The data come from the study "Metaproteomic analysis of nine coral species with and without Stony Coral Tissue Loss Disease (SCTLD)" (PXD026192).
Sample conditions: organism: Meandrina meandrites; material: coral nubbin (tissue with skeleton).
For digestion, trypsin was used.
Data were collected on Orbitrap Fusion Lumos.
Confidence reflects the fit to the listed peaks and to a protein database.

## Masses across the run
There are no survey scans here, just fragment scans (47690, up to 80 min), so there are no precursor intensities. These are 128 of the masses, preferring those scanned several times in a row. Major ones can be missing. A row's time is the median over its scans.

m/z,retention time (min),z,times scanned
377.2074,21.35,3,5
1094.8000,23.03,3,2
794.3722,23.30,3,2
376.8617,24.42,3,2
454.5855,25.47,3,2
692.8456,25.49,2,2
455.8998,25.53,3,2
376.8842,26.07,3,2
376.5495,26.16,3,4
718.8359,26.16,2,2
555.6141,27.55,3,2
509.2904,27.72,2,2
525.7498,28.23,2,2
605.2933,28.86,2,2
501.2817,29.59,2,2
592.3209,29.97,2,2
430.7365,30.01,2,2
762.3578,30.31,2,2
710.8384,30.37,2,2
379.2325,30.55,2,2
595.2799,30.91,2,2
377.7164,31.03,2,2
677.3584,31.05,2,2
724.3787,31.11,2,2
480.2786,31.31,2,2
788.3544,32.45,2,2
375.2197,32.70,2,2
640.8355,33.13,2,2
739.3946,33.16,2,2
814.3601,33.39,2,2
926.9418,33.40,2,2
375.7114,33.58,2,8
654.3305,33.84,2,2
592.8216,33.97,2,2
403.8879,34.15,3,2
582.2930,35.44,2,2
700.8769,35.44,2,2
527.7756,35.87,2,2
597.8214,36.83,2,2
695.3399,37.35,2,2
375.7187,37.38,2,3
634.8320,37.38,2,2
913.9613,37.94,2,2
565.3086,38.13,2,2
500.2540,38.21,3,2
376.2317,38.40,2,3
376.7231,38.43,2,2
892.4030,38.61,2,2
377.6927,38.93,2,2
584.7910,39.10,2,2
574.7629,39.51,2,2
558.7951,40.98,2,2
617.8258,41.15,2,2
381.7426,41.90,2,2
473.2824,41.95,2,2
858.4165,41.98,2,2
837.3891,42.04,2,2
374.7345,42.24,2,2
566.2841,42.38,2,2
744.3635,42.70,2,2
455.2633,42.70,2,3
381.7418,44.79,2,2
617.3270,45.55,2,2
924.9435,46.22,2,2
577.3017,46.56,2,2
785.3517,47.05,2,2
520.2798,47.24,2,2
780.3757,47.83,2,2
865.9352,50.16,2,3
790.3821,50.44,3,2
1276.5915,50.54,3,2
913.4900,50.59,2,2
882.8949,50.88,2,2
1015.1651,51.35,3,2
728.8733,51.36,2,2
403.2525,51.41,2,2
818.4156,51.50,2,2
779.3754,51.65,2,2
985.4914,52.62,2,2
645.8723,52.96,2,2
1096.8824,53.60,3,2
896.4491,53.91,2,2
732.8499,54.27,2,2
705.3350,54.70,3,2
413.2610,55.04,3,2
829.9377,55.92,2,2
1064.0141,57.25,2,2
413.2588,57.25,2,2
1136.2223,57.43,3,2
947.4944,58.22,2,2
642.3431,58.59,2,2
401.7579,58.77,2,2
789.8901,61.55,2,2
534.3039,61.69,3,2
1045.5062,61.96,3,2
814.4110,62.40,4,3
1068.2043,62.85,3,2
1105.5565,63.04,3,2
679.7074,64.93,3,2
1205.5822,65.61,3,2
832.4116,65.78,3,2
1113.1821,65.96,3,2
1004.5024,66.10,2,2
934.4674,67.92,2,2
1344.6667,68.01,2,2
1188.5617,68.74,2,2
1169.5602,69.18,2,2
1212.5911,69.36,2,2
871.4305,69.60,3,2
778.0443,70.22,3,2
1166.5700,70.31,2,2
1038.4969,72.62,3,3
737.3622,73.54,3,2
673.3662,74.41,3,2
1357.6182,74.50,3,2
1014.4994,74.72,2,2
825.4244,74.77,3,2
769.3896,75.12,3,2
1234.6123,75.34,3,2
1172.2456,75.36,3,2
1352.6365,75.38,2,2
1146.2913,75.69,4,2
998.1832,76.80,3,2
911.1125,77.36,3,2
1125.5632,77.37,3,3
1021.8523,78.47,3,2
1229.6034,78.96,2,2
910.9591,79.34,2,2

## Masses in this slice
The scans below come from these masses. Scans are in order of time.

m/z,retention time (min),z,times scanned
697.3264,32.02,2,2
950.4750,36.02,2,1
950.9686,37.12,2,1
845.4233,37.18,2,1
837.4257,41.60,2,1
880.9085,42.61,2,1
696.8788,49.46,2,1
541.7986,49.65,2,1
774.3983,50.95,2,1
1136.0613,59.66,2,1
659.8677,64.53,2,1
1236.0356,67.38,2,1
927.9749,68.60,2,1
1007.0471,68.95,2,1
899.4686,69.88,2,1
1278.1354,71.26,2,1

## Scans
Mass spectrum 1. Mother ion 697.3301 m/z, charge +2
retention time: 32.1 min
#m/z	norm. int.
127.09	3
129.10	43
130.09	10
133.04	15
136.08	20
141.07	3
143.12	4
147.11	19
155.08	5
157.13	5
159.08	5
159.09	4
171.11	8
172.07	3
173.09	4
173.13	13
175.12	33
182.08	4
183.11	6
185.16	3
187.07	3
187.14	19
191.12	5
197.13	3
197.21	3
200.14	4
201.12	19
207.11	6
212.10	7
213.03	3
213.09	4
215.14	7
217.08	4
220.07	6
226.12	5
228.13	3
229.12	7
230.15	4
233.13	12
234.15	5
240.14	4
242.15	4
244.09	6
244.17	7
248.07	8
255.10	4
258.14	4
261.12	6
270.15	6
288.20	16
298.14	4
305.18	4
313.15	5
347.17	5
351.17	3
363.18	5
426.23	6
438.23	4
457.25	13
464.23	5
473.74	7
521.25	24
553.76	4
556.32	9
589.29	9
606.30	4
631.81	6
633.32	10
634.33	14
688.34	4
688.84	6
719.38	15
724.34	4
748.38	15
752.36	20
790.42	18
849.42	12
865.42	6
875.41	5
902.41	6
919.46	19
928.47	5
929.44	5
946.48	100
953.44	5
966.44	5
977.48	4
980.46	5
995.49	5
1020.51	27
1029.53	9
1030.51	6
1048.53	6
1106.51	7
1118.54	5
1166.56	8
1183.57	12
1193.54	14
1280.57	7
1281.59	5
Ion assignments:
* 946.48 = y9
* 175.12 = y1
* 521.25 = y5
* 201.12 = b2
* 133.04 = immonium C(cam)
* 748.38 = y7
* 1193.54 = y11
* 634.33 = y6
* 173.13 = a2
* 849.42 = y8
* 473.74 = y9++
* 1106.51 = y10
* 1280.57 = y12
* 426.23 = internal PTNL
* 183.11 = b2-H2O
* 270.15 = b3-H2O
* 928.47 = y9-H2O
* 929.44 = y9-NH3
* 313.15 = internal PTN
* 363.18 = y3
* 464.23 = y4
* 553.76 = y10++
Sequences that fit:
#1 LSSC[Carbamidomethyl]PTNLGTGMR	99%

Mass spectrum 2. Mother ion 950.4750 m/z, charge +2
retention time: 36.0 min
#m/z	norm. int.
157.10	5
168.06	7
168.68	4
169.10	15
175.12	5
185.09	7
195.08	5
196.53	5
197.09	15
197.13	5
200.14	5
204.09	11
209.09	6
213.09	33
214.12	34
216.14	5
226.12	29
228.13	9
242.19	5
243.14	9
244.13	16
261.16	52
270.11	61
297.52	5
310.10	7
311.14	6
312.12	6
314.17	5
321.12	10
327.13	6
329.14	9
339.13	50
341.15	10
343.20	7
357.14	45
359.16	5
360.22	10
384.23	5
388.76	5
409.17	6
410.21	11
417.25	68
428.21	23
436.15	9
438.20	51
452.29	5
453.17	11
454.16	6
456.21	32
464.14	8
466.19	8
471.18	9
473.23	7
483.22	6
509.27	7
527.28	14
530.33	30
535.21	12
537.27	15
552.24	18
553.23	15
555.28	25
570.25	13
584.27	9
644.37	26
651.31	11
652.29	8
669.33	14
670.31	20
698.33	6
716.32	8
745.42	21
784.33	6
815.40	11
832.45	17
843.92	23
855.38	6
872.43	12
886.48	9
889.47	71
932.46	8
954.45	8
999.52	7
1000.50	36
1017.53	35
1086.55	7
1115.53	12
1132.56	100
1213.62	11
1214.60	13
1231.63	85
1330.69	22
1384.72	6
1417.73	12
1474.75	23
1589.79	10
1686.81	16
Ion assignments:
* 1132.56 = y11
* 1231.63 = y12
* 889.47 = y9
* 417.25 = y4
* 270.11 = internal PDG
* 261.16 = y2
* 357.14 = internal PDGS
* 1000.50 = y10-NH3
* 1017.53 = y10
* 214.12 = b2
* 213.09 = internal PD
* 456.21 = internal PDGSV
* 530.33 = y5
* 644.37 = y6
* 555.28 = internal PDGSVV
* 843.92 = y17++
* 1474.75 = y15
* 1330.69 = y13
* 745.42 = y7
* 552.24 = b6-H2O
* 832.45 = y8
* 1686.81 = y17
* 244.13 = y2-NH3
* 553.23 = b6-NH3
* 197.09 = b2-NH3
* 669.33 = b7
* 1214.60 = y12-NH3
* 570.25 = b6
* 1417.73 = y14
* 1115.53 = y11-NH3
* 651.31 = b7-H2O
* 1213.62 = y12-H2O
* 1589.79 = y16
* 360.22 = y3
* 228.13 = internal NL
* 243.14 = y2-H2O
* 652.29 = b7-NH3
* 466.19 = b5-NH3
* 999.52 = y10-H2O
* 185.09 = internal PD-CO
* 343.20 = y3-NH3
* 509.27 = y10++
* 327.13 = internal NPD
* 483.22 = b5
* 409.17 = b4-NH3
* 359.16 = internal DGSV
* 157.10 = internal GV
* 384.23 = internal NLGV
* 314.17 = internal VVD
* 200.14 = internal NL-CO
Sequences that fit:
#1 VNPDGSVVDQGSTNLGVNK	99%

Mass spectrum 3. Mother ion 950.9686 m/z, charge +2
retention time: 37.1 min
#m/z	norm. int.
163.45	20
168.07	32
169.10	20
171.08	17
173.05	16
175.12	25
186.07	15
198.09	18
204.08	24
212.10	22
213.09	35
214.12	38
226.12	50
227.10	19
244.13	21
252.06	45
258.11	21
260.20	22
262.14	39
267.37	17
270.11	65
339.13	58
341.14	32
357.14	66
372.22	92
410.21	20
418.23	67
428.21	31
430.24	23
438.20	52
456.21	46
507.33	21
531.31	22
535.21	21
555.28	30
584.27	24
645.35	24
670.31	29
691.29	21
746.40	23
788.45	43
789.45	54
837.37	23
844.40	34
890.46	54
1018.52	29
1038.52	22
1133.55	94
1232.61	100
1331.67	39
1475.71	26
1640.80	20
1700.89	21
Relative to scan 2, this peptide measures about 0.99 Da heavier. Shared peaks include scan 2's b2. Shifted by that mass: that scan's y2 to 262.14, y4 to 418.23, y5 to 531.31, y6 to 645.35, y7 to 746.40.
Ion assignments:
* 1232.61 = y12
* 1133.55 = y11
* 418.23 = y4
* 357.14 = internal PDGS
* 270.11 = internal PDG
* 890.46 = y9
* 456.21 = internal PDGSV
* 262.14 = y2
* 1331.67 = y13
* 214.12 = b2
* 844.40 = y17++
* 555.28 = internal PDGSVV
* 1018.52 = y10
* 1475.71 = y15
* 645.35 = y6
* 746.40 = y7
* 531.31 = y5
* 244.13 = y2-H2O
Sequences that fit:
#1 VNPDGSVVDQGSTNLGVN[Deamidated]K	98%

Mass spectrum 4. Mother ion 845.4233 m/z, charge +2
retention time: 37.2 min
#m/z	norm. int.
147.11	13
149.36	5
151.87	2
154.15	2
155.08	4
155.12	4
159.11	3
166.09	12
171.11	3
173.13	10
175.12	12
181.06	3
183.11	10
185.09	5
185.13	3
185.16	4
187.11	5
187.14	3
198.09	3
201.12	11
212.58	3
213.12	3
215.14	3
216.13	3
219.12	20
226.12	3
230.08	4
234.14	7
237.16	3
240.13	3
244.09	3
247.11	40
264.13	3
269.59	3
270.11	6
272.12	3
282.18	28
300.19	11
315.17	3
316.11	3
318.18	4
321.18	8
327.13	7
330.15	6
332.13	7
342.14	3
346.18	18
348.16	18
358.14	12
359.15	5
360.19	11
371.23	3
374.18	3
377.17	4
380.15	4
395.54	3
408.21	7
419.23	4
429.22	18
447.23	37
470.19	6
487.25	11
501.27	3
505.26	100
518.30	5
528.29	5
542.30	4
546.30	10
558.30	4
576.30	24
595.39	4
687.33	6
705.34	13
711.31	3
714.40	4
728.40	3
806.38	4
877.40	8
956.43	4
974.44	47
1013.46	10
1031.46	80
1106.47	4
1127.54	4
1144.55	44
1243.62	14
Ion assignments:
* 505.26 = y5
* 1031.46 = y11
* 974.44 = y10
* 1144.55 = y12
* 247.11 = internal VM[Oxidation]
* 447.23 = b4
* 282.18 = b3-H2O
* 576.30 = y6
* 219.12 = internal VM[Oxidation]-CO
* 346.18 = internal VM[Oxidation]V
* 429.22 = b4-H2O
* 348.16 = internal TVM[Oxidation]
* 1243.62 = y13
* 705.34 = y7
* 147.11 = y1
* 360.19 = internal M[Oxidation]VL
* 487.25 = y5-H2O
* 300.19 = b3
* 201.12 = b2
* 183.11 = b2-H2O
* 1013.46 = y11-H2O
* 546.30 = b5
* 173.13 = a2
* 321.18 = y3
* 877.40 = y9
* 234.14 = y2
* 327.13 = internal GPGD
* 408.21 = y4
* 330.15 = internal TVM[Oxidation]-H2O
* 270.11 = internal PGD
* 687.33 = y7-H2O
* 470.19 = internal PGDEA
* 359.15 = internal PSSS
* 528.29 = b5-H2O
* 518.30 = a5
* 185.09 = internal PS
* 956.43 = y10-H2O
* 155.08 = internal GP
* 419.23 = a4
* 316.11 = internal DEA
* 171.11 = internal LG
* 272.12 = internal PSS
* 216.13 = y2-H2O
Sequences that fit:
#1 VTVM[Oxidation]VLGPGDEAPSSSK	99%

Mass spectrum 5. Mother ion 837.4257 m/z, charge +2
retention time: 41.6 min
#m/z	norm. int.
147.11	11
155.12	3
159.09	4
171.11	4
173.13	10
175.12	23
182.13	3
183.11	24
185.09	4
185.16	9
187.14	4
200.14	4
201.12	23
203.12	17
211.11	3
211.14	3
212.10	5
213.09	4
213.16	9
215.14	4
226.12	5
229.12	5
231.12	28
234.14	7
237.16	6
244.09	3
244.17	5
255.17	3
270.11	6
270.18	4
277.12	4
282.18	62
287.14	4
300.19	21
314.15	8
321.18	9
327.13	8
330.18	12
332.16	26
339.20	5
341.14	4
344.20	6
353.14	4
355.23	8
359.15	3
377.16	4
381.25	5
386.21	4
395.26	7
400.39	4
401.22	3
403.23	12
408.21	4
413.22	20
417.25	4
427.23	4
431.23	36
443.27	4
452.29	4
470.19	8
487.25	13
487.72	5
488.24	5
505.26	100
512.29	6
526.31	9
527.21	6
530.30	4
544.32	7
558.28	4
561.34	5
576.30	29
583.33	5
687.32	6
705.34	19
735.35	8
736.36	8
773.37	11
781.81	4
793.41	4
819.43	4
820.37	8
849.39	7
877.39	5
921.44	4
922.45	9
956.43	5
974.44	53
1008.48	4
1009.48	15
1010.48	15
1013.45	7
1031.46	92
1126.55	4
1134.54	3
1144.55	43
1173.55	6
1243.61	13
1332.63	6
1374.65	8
Against scan 4, the neutral mass is about 16.00 Da lighter. Recurring here: scan 4's y5, y6, y7, y9, y10, y11, y12 and y13. Moved by the same mass: that scan's b4 to 431.23, b5 to 530.30.
Ion assignments:
* 505.26 = y5
* 1031.46 = y11
* 282.18 = b3-H2O
* 974.44 = y10
* 1144.55 = y12
* 431.23 = b4
* 576.30 = y6
* 231.12 = internal VM
* 332.16 = internal TVM
* 183.11 = b2-H2O
* 201.12 = b2
* 300.19 = b3
* 413.22 = b4-H2O
* 705.34 = y7
* 203.12 = internal VM-CO
* 487.25 = y5-H2O
* 1243.61 = y13
* 330.18 = internal VMV
* 403.23 = a4
* 147.11 = y1
* 173.13 = a2
* 213.16 = internal VL
* 185.16 = internal VL-CO
* 321.18 = y3
* 327.13 = internal GPGD
* 820.37 = y8
* 470.19 = internal PGDEA
* 1374.65 = y14
* 314.15 = internal TVM-H2O
* 1013.45 = y11-H2O
* 234.14 = y2
* 270.11 = internal PGD
* 687.32 = y7-H2O
* 344.20 = internal MVL
* 512.29 = b5-H2O
* 956.43 = y10-H2O
* 877.39 = y9
* 488.24 = y5-NH3
* 212.10 = internal GPG
* 487.72 = y10++
* 408.21 = y4
* 185.09 = internal PS
* 530.30 = b5
* 558.28 = y6-H2O
* 443.27 = internal VMVL
* 171.11 = internal LG
* 1126.55 = y12-H2O
* 270.18 = internal VLG
* 401.22 = internal MVLG
* 359.15 = internal PSSS
Sequences that fit:
#1 VTVMVLGPGDEAPSSSK	99%

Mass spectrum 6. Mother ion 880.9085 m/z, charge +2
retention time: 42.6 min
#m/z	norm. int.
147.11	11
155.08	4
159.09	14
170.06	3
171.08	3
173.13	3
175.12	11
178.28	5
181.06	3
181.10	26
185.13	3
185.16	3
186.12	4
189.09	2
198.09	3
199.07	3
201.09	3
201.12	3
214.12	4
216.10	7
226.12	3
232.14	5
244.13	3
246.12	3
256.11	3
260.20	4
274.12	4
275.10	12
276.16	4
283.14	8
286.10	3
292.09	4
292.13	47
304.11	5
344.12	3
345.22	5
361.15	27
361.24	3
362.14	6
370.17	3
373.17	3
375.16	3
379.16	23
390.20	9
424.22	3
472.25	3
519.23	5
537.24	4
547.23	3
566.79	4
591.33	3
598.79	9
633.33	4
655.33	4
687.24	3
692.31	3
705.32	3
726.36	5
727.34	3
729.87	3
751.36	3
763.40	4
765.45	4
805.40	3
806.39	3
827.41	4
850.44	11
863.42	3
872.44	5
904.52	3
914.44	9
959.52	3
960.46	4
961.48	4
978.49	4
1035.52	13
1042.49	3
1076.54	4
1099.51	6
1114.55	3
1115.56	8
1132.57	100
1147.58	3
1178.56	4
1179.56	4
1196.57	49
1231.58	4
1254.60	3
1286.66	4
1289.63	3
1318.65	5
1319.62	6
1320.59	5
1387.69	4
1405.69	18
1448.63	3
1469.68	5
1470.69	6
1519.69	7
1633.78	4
Ion assignments: no assignments
Sequences that fit: unidentified

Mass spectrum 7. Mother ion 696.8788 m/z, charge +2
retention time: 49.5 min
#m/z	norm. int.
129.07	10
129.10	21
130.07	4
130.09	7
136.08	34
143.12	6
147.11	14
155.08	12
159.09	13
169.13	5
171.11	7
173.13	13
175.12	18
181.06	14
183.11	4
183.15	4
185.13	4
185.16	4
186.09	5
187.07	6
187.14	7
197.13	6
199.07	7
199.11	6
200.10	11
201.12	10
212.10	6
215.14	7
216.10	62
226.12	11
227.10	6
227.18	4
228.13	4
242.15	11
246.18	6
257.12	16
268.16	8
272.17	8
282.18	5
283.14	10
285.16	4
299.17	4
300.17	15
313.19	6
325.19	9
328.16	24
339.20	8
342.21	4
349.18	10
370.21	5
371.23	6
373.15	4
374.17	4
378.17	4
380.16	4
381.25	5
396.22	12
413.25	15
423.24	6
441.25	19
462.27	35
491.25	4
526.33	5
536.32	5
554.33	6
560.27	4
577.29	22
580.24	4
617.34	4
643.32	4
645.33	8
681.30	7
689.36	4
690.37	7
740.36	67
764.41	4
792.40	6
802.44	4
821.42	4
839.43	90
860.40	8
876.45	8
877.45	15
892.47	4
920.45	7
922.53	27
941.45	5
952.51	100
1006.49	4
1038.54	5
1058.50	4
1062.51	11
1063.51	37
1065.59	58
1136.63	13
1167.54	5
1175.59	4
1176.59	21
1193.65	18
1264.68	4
Ion assignments:
* 952.51 = y8
* 839.43 = y7
* 740.36 = y6
* 1065.59 = y9
* 462.27 = y4
* 136.08 = immonium Y
* 328.16 = b5
* 577.29 = y5
* 441.25 = b6
* 175.12 = y1
* 1193.65 = y11
* 257.12 = b4
* 413.25 = a6
* 300.17 = a5
* 1136.63 = y10
* 173.13 = internal IS-CO
* 200.10 = b3
* 242.15 = internal GAL
* 201.12 = internal IS
* 349.18 = y3
* 129.07 = b2
* 313.19 = internal AGAL
* 554.33 = b7
* 423.24 = b6-H2O
* 536.32 = b7-H2O
* 526.33 = a7
* 378.17 = internal VYD
* 1264.68 = y12
* 560.27 = y5-NH3
* 185.13 = internal AL
* 821.42 = y7-H2O
* 491.25 = internal LVYD
* 183.11 = internal IS-H2O
* 227.18 = internal LL
Sequences that fit:
#1 GAAGALLVYDISSR	99%

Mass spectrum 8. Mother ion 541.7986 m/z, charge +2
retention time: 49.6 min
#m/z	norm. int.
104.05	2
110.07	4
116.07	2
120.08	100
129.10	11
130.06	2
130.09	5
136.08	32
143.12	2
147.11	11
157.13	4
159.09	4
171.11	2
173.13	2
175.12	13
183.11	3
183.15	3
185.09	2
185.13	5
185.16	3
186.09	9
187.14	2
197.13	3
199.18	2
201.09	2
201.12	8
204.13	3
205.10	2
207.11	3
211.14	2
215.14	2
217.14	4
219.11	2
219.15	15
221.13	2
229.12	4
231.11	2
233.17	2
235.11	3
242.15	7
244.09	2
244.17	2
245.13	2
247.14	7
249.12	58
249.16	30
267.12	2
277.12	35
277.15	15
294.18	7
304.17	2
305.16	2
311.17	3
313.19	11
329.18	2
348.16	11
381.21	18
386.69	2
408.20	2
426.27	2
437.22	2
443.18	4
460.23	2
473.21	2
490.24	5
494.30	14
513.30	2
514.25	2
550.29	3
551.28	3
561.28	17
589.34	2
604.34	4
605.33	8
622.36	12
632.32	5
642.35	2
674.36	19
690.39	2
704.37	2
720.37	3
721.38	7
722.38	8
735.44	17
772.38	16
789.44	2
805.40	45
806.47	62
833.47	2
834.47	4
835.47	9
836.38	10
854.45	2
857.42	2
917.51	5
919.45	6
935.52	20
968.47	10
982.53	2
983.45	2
Ion assignments:
* 120.08 = immonium F
* 806.47 = y7
* 249.12 = a2
* 277.12 = b2
* 935.52 = y8
* 381.21 = y3
* 735.44 = y6
* 277.15 = y2-NH3
* 494.30 = y4
* 622.36 = y5
* 313.19 = internal ALQ
* 147.11 = y1
* 348.16 = b3
* 129.10 = y1-H2O
* 605.33 = y5-NH3
* 201.12 = internal LS
* 242.15 = internal LQ
* 294.18 = y2
* 917.51 = y8-H2O
* 130.09 = y1-NH3
* 185.13 = internal AL
* 157.13 = internal AL-CO
* 604.34 = y5-H2O
* 311.17 = internal QLS-H2O
* 207.11 = internal SF-CO
* 183.11 = internal LS-H2O
* 235.11 = internal SF
* 426.27 = internal ALQL
* 173.13 = internal LS-CO
* 201.09 = internal EA
* 329.18 = internal QLS
* 789.44 = y7-NH3
Sequences that fit:
#1 FEALQLSFK	99%

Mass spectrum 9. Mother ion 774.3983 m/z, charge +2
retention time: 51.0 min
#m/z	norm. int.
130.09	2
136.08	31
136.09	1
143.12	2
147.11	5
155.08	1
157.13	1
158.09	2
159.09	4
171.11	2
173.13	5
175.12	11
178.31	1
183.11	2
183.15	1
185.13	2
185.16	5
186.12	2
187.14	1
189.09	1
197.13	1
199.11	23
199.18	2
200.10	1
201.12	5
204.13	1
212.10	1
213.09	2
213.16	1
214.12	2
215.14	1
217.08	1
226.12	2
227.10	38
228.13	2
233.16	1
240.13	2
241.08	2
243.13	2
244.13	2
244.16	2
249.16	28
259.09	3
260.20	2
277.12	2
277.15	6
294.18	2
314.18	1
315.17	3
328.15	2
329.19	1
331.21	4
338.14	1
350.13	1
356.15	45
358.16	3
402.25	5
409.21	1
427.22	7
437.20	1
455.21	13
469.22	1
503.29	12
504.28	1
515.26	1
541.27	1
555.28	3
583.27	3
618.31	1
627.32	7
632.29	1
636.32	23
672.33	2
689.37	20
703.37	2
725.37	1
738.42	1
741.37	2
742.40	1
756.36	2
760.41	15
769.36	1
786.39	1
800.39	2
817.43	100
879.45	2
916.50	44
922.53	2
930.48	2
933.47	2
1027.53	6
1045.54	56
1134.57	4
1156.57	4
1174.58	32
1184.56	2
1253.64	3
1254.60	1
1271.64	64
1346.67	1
Ion assignments:
* 817.43 = y8
* 1271.64 = y12
* 1045.54 = y10
* 356.15 = internal PEE
* 916.50 = y9
* 227.10 = internal PE
* 1174.58 = y11
* 136.08 = immonium Y
* 249.16 = a2
* 199.11 = internal PE-CO
* 636.32 = y12++
* 689.37 = y6
* 760.41 = y7
* 455.21 = internal PEEV
* 503.29 = y5
* 175.12 = y1
* 627.32 = y12-H2O++
* 1027.53 = y10-H2O
* 277.15 = b2
* 402.25 = y4
* 1156.57 = y11-H2O
* 331.21 = y3
* 159.09 = immonium W
* 259.09 = internal EE
* 358.16 = internal EEV
* 583.27 = internal PEEVGA
* 241.08 = internal EE-H2O
* 158.09 = y1-NH3
* 228.13 = internal VGA
* 1254.60 = y12-NH3
* 632.29 = b5
* 338.14 = internal PEE-H2O
* 742.40 = y7-H2O
* 314.18 = y3-NH3
Sequences that fit:
#1 YLPEEVGAWTAGVR	99%

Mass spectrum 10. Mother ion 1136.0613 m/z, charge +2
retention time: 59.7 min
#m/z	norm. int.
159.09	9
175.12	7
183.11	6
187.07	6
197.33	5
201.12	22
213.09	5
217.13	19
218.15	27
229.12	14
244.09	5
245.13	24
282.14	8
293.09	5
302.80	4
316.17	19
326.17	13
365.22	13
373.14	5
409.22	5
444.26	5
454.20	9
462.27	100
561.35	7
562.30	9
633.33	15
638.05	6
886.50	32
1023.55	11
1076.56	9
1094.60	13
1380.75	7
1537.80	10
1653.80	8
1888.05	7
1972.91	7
Ion assignments:
* 462.27 = y4
* 886.50 = y8
* 218.15 = y2
* 245.13 = internal PF
* 201.12 = a2
* 316.17 = internal PFA
* 217.13 = internal PF-CO
* 229.12 = b2
* 1094.60 = y10
* 326.17 = internal PDL
* 365.22 = y3
* 1023.55 = y9
* 1537.80 = y14
* 454.20 = b5-H2O
* 159.09 = immonium W
* 282.14 = b3-H2O
* 187.07 = internal AD
* 244.09 = internal ADG
* 444.26 = y4-H2O
* 213.09 = internal PD
Sequences that fit:
#1 EVADGFDGTWVAHPDLVPFAK	90%

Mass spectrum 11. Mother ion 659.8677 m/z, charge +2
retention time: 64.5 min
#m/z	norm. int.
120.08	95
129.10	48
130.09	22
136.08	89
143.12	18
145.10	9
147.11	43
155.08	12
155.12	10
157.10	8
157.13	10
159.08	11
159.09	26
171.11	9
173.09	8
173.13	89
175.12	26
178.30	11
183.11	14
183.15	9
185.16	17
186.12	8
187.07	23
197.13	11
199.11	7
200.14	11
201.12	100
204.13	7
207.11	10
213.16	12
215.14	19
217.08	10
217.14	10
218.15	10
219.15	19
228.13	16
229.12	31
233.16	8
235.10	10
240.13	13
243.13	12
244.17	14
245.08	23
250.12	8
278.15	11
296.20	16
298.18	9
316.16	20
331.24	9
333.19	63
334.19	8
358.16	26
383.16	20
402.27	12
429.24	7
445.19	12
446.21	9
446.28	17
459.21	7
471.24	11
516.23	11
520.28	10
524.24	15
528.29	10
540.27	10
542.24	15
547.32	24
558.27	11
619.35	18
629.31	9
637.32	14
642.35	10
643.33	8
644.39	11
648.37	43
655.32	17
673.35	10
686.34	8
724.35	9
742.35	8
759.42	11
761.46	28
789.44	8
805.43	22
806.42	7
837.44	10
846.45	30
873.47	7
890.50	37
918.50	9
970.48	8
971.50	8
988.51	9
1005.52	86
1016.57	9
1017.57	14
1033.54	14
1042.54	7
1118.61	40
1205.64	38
Ion assignments:
* 201.12 = b2
* 173.13 = a2
* 1005.52 = y8
* 333.19 = y2
* 129.10 = y1-H2O
* 648.37 = y5
* 147.11 = y1
* 1118.61 = y9
* 1205.64 = y10
* 890.50 = y7
* 761.46 = y6
* 358.16 = internal LDE
* 159.09 = immonium W
* 547.32 = y4
* 130.09 = y1-NH3
* 446.28 = y3
* 296.20 = b3-H2O
* 183.11 = b2-H2O
* 445.19 = internal SLDE
* 471.24 = internal LDEL
* 558.27 = b5
* 873.47 = b8
* 429.24 = b4
* 459.21 = internal DELT
Sequences that fit:
#1 LSLDELTTIWK	99%

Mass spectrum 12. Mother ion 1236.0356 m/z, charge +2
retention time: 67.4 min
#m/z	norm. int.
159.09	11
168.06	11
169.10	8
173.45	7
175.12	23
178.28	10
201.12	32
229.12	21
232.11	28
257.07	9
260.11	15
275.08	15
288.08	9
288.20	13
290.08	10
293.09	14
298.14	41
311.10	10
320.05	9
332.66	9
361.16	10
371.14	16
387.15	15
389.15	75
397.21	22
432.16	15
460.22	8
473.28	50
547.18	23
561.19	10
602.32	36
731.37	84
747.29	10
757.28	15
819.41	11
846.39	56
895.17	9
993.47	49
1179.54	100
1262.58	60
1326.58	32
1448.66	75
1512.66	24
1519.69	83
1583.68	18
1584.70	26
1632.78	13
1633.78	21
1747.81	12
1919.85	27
Ion assignments:
* 1179.54 = y9
* 731.37 = y6
* 1519.69 = y12-CH4SO
* 1448.66 = y11-CH4SO
* 389.15 = b3
* 1262.58 = y10-CH4SO
* 846.39 = y7
* 473.28 = y4
* 993.47 = y8
* 602.32 = y5
* 201.12 = a2
* 1326.58 = y10
* 232.11 = internal C[Carbamidomethyl]V-CO
* 1919.85 = y16-CH4SO
* 1584.70 = y12 iso1
* 1512.66 = y11
* 175.12 = y1
* 229.12 = b2
* 1633.78 = y13-CH4SO iso1
* 1583.68 = y12
* 371.14 = b3-H2O
* 260.11 = internal C[Carbamidomethyl]V
* 757.28 = b7-H2O
* 432.16 = internal C[Carbamidomethyl]VGD
* 387.15 = internal VGDD
* 288.20 = y2
* 1632.78 = y13-CH4SO
* 1747.81 = y14-CH4SO
* 159.09 = immonium W
* 290.08 = internal EC[Carbamidomethyl]
* 361.16 = a3
* 288.08 = internal GDD
Sequences that fit:
#1 VEC[Carbamidomethyl]VGDDIAWM[Oxidation]WFDEEGQLR	99%

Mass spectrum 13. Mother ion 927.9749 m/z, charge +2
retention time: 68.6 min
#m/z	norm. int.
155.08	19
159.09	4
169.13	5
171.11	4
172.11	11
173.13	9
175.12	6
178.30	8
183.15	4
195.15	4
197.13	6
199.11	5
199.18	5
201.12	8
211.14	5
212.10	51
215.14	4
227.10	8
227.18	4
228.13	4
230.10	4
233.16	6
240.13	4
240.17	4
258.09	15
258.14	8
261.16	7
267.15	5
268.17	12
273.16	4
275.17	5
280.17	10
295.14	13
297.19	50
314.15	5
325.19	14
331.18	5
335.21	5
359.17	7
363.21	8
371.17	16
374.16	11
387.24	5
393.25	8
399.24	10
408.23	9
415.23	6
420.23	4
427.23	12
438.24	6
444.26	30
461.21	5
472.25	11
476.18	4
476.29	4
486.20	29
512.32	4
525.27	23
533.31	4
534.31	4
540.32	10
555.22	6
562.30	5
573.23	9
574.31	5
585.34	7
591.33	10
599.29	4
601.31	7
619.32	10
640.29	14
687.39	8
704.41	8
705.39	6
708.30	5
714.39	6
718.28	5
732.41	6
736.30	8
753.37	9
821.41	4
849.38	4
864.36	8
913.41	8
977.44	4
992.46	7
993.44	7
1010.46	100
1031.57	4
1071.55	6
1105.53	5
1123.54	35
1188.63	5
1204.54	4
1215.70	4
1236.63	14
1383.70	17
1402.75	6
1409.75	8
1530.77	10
Ion assignments:
* 1010.46 = y8
* 212.10 = b3
* 297.19 = a4
* 1123.54 = y9
* 444.26 = a5
* 486.20 = internal PC[Carbamidomethyl]ID
* 525.27 = y4
* 155.08 = b2
* 1383.70 = y11
* 371.17 = internal LPC[Carbamidomethyl]
* 258.09 = internal PC[Carbamidomethyl]
* 325.19 = b4
* 640.29 = y5
* 1236.63 = y10
* 295.14 = internal FF
* 268.17 = internal PGL
* 472.25 = b5
* 1530.77 = y12
* 619.32 = b6
* 591.33 = a6
* 408.23 = internal LFF
* 573.23 = internal PC[Carbamidomethyl]IDS
* 913.41 = y7
* 258.14 = y2-NH3
* 736.30 = internal PC[Carbamidomethyl]IDSY
* 704.41 = a7
* 261.16 = internal LF
* 601.31 = b6-H2O
* 993.44 = y8-NH3
* 732.41 = b7
* 415.23 = internal PGLF
* 438.24 = y3
* 714.39 = b7-H2O
* 233.16 = internal LF-CO
* 275.17 = y2
* 267.15 = internal FF-CO
* 1105.53 = y9-H2O
* 562.30 = internal PGLFF
* 199.18 = internal IL-CO
* 211.14 = internal LP
* 227.18 = internal IL
* 420.23 = y3-H2O
* 183.15 = internal LP-CO
* 230.10 = internal PC[Carbamidomethyl]-CO
* 171.11 = internal GL
* 476.18 = internal C[Carbamidomethyl]IDS
Sequences that fit:
#1 GPGLFFILPC[Carbamidomethyl]IDSYQK	99%

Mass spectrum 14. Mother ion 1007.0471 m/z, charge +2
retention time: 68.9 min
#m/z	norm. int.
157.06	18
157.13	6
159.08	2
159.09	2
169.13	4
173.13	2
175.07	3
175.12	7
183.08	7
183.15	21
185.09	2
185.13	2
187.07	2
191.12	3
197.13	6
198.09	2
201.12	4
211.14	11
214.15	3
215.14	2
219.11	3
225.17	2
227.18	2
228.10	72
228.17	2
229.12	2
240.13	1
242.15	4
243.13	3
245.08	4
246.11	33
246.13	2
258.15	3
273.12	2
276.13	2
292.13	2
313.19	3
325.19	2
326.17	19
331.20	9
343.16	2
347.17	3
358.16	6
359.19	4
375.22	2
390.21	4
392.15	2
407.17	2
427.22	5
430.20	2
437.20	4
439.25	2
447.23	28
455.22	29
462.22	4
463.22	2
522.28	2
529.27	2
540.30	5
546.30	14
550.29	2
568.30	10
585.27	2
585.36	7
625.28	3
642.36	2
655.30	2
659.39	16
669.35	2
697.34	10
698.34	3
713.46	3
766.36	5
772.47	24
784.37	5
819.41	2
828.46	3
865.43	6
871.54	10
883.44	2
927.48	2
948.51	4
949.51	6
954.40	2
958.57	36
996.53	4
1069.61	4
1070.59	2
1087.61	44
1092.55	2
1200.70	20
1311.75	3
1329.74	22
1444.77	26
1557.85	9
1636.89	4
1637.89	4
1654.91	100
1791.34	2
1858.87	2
Ion assignments:
* 1654.91 = y16
* 228.10 = b3-H2O
* 1087.61 = y11
* 958.57 = y10
* 246.11 = b3
* 455.22 = internal PLDE
* 447.23 = y5
* 1444.77 = y14
* 772.47 = y8
* 1329.74 = y13
* 183.15 = internal IP-CO
* 1200.70 = y12
* 326.17 = internal PLD
* 157.06 = b2-H2O
* 659.39 = y7
* 546.30 = y6
* 211.14 = internal IP
* 871.54 = y9
* 697.34 = internal PLDEIE
* 568.30 = internal PLDEI
* 331.20 = a4
* 1557.85 = y15
* 175.12 = y1
* 358.16 = internal LDE
* 157.13 = internal AI-CO
* 1637.89 = y16-NH3
* 245.08 = internal DE
* 359.19 = b4
* 1069.61 = y11-H2O
* 390.21 = y4
* 1636.89 = y16-H2O
* 243.13 = internal EI
* 175.07 = b2
* 642.36 = y7-NH3
* 185.13 = internal AI
* 529.27 = y6-NH3
* 159.08 = internal SA
* 439.25 = internal IPLD
* 430.20 = y5-NH3
* 273.12 = internal GGGT
* 215.14 = internal EI-CO
* 1070.59 = y11-NH3
* 227.18 = internal IL
Sequences that fit:
#1 SSAIPLDEIESVILVGGGTR	99%

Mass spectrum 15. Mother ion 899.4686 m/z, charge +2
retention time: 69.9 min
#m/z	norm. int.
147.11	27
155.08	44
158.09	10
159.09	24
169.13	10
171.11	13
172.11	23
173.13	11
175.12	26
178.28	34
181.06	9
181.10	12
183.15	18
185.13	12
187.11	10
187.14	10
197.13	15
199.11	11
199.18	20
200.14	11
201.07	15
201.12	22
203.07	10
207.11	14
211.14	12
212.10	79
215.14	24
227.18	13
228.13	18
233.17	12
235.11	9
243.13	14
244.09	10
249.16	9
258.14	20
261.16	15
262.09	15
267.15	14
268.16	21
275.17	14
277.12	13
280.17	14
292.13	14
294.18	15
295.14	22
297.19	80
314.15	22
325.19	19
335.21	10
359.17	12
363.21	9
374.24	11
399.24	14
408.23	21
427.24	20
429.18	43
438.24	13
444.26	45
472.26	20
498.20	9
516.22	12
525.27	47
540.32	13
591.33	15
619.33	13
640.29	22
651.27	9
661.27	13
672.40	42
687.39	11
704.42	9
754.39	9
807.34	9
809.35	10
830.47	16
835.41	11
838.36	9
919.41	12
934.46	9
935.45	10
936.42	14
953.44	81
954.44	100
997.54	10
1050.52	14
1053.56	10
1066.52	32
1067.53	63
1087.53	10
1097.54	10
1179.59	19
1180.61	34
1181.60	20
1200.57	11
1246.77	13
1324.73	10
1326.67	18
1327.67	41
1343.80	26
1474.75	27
Relative to scan 13, this peptide measures about 57.01 Da lighter. Shared peaks include that scan's b3, b4, b5, b6, y2, y3, y4 and y5. Shifted by that mass: that scan's y8 to 953.44, y9 to 1066.52, y10 to 1179.59, y11 to 1326.67.
Ion assignments:
* 953.44 = y8
* 297.19 = a4
* 212.10 = b3
* 525.27 = y4
* 444.26 = a5
* 155.08 = b2
* 429.18 = internal PCID
* 1066.52 = y9
* 147.11 = y1
* 314.15 = internal LPC
* 640.29 = y5
* 268.16 = internal PGL
* 408.23 = internal LFF
* 427.24 = internal ILPC
* 472.26 = b5
* 258.14 = y2-NH3
* 325.19 = b4
* 1179.59 = y10
* 1326.67 = y11
* 591.33 = a6
* 936.42 = y8-NH3
* 275.17 = y2
* 619.33 = b6
* 438.24 = y3
* 374.24 = internal FIL
Sequences that fit:
#1 GPGLFFILPCIDSYQK	99%

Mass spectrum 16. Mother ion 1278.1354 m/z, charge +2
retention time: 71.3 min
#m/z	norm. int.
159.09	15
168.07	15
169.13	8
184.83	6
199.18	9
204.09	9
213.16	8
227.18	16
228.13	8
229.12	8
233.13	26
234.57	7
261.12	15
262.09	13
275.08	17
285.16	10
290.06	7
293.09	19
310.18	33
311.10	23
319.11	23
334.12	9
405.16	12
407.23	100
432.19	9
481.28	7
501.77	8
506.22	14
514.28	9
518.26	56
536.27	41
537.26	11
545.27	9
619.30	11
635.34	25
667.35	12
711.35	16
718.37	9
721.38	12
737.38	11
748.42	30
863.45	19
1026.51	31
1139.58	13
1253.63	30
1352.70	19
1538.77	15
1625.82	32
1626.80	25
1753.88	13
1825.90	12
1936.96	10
Ion assignments:
* 407.23 = y3
* 518.26 = y4-H2O
* 536.27 = y4
* 310.18 = y2
* 1625.82 = y13
* 1026.51 = y8
* 748.42 = y6
* 1253.63 = y10
* 635.34 = y5
* 319.11 = internal GNM[Oxidation]
* 863.45 = y7
* 1352.70 = y11
* 227.18 = b2
* 159.09 = immonium W
* 1538.77 = y12
* 506.22 = internal NIYD
* 262.09 = internal NM[Oxidation]
* 1753.88 = y14
* 1139.58 = y9
* 667.35 = b6-CH4SO
* 405.16 = internal M[Oxidation]WA
* 545.27 = b5
* 334.12 = internal M[Oxidation]W
* 199.18 = a2
* 213.16 = internal LV
* 229.12 = internal DL
* 228.13 = internal NI
Sequences that fit:
#1 LLGNM[Oxidation]WAQSWVNIYDLVEPYK	99%

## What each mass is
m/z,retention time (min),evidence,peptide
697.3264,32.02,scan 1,LSSC[Carbamidomethyl]PTNLGTGMR
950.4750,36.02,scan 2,VNPDGSVVDQGSTNLGVNK
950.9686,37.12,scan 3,VNPDGSVVDQGSTNLGVN[Deamidated]K
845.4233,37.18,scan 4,VTVM[Oxidation]VLGPGDEAPSSSK
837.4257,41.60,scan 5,VTVMVLGPGDEAPSSSK
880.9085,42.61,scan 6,unassigned
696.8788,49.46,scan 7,GAAGALLVYDISSR
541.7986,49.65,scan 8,FEALQLSFK
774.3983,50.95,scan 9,YLPEEVGAWTAGVR
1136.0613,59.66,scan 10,EVADGFDGTWVAHPDLVPFAK
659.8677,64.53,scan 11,LSLDELTTIWK
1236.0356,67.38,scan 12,VEC[Carbamidomethyl]VGDDIAWM[Oxidation]WFDEEGQLR
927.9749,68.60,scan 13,GPGLFFILPC[Carbamidomethyl]IDSYQK
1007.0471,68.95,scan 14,SSAIPLDEIESVILVGGGTR
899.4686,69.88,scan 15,GPGLFFILPCIDSYQK
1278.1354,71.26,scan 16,LLGNM[Oxidation]WAQSWVNIYDLVEPYK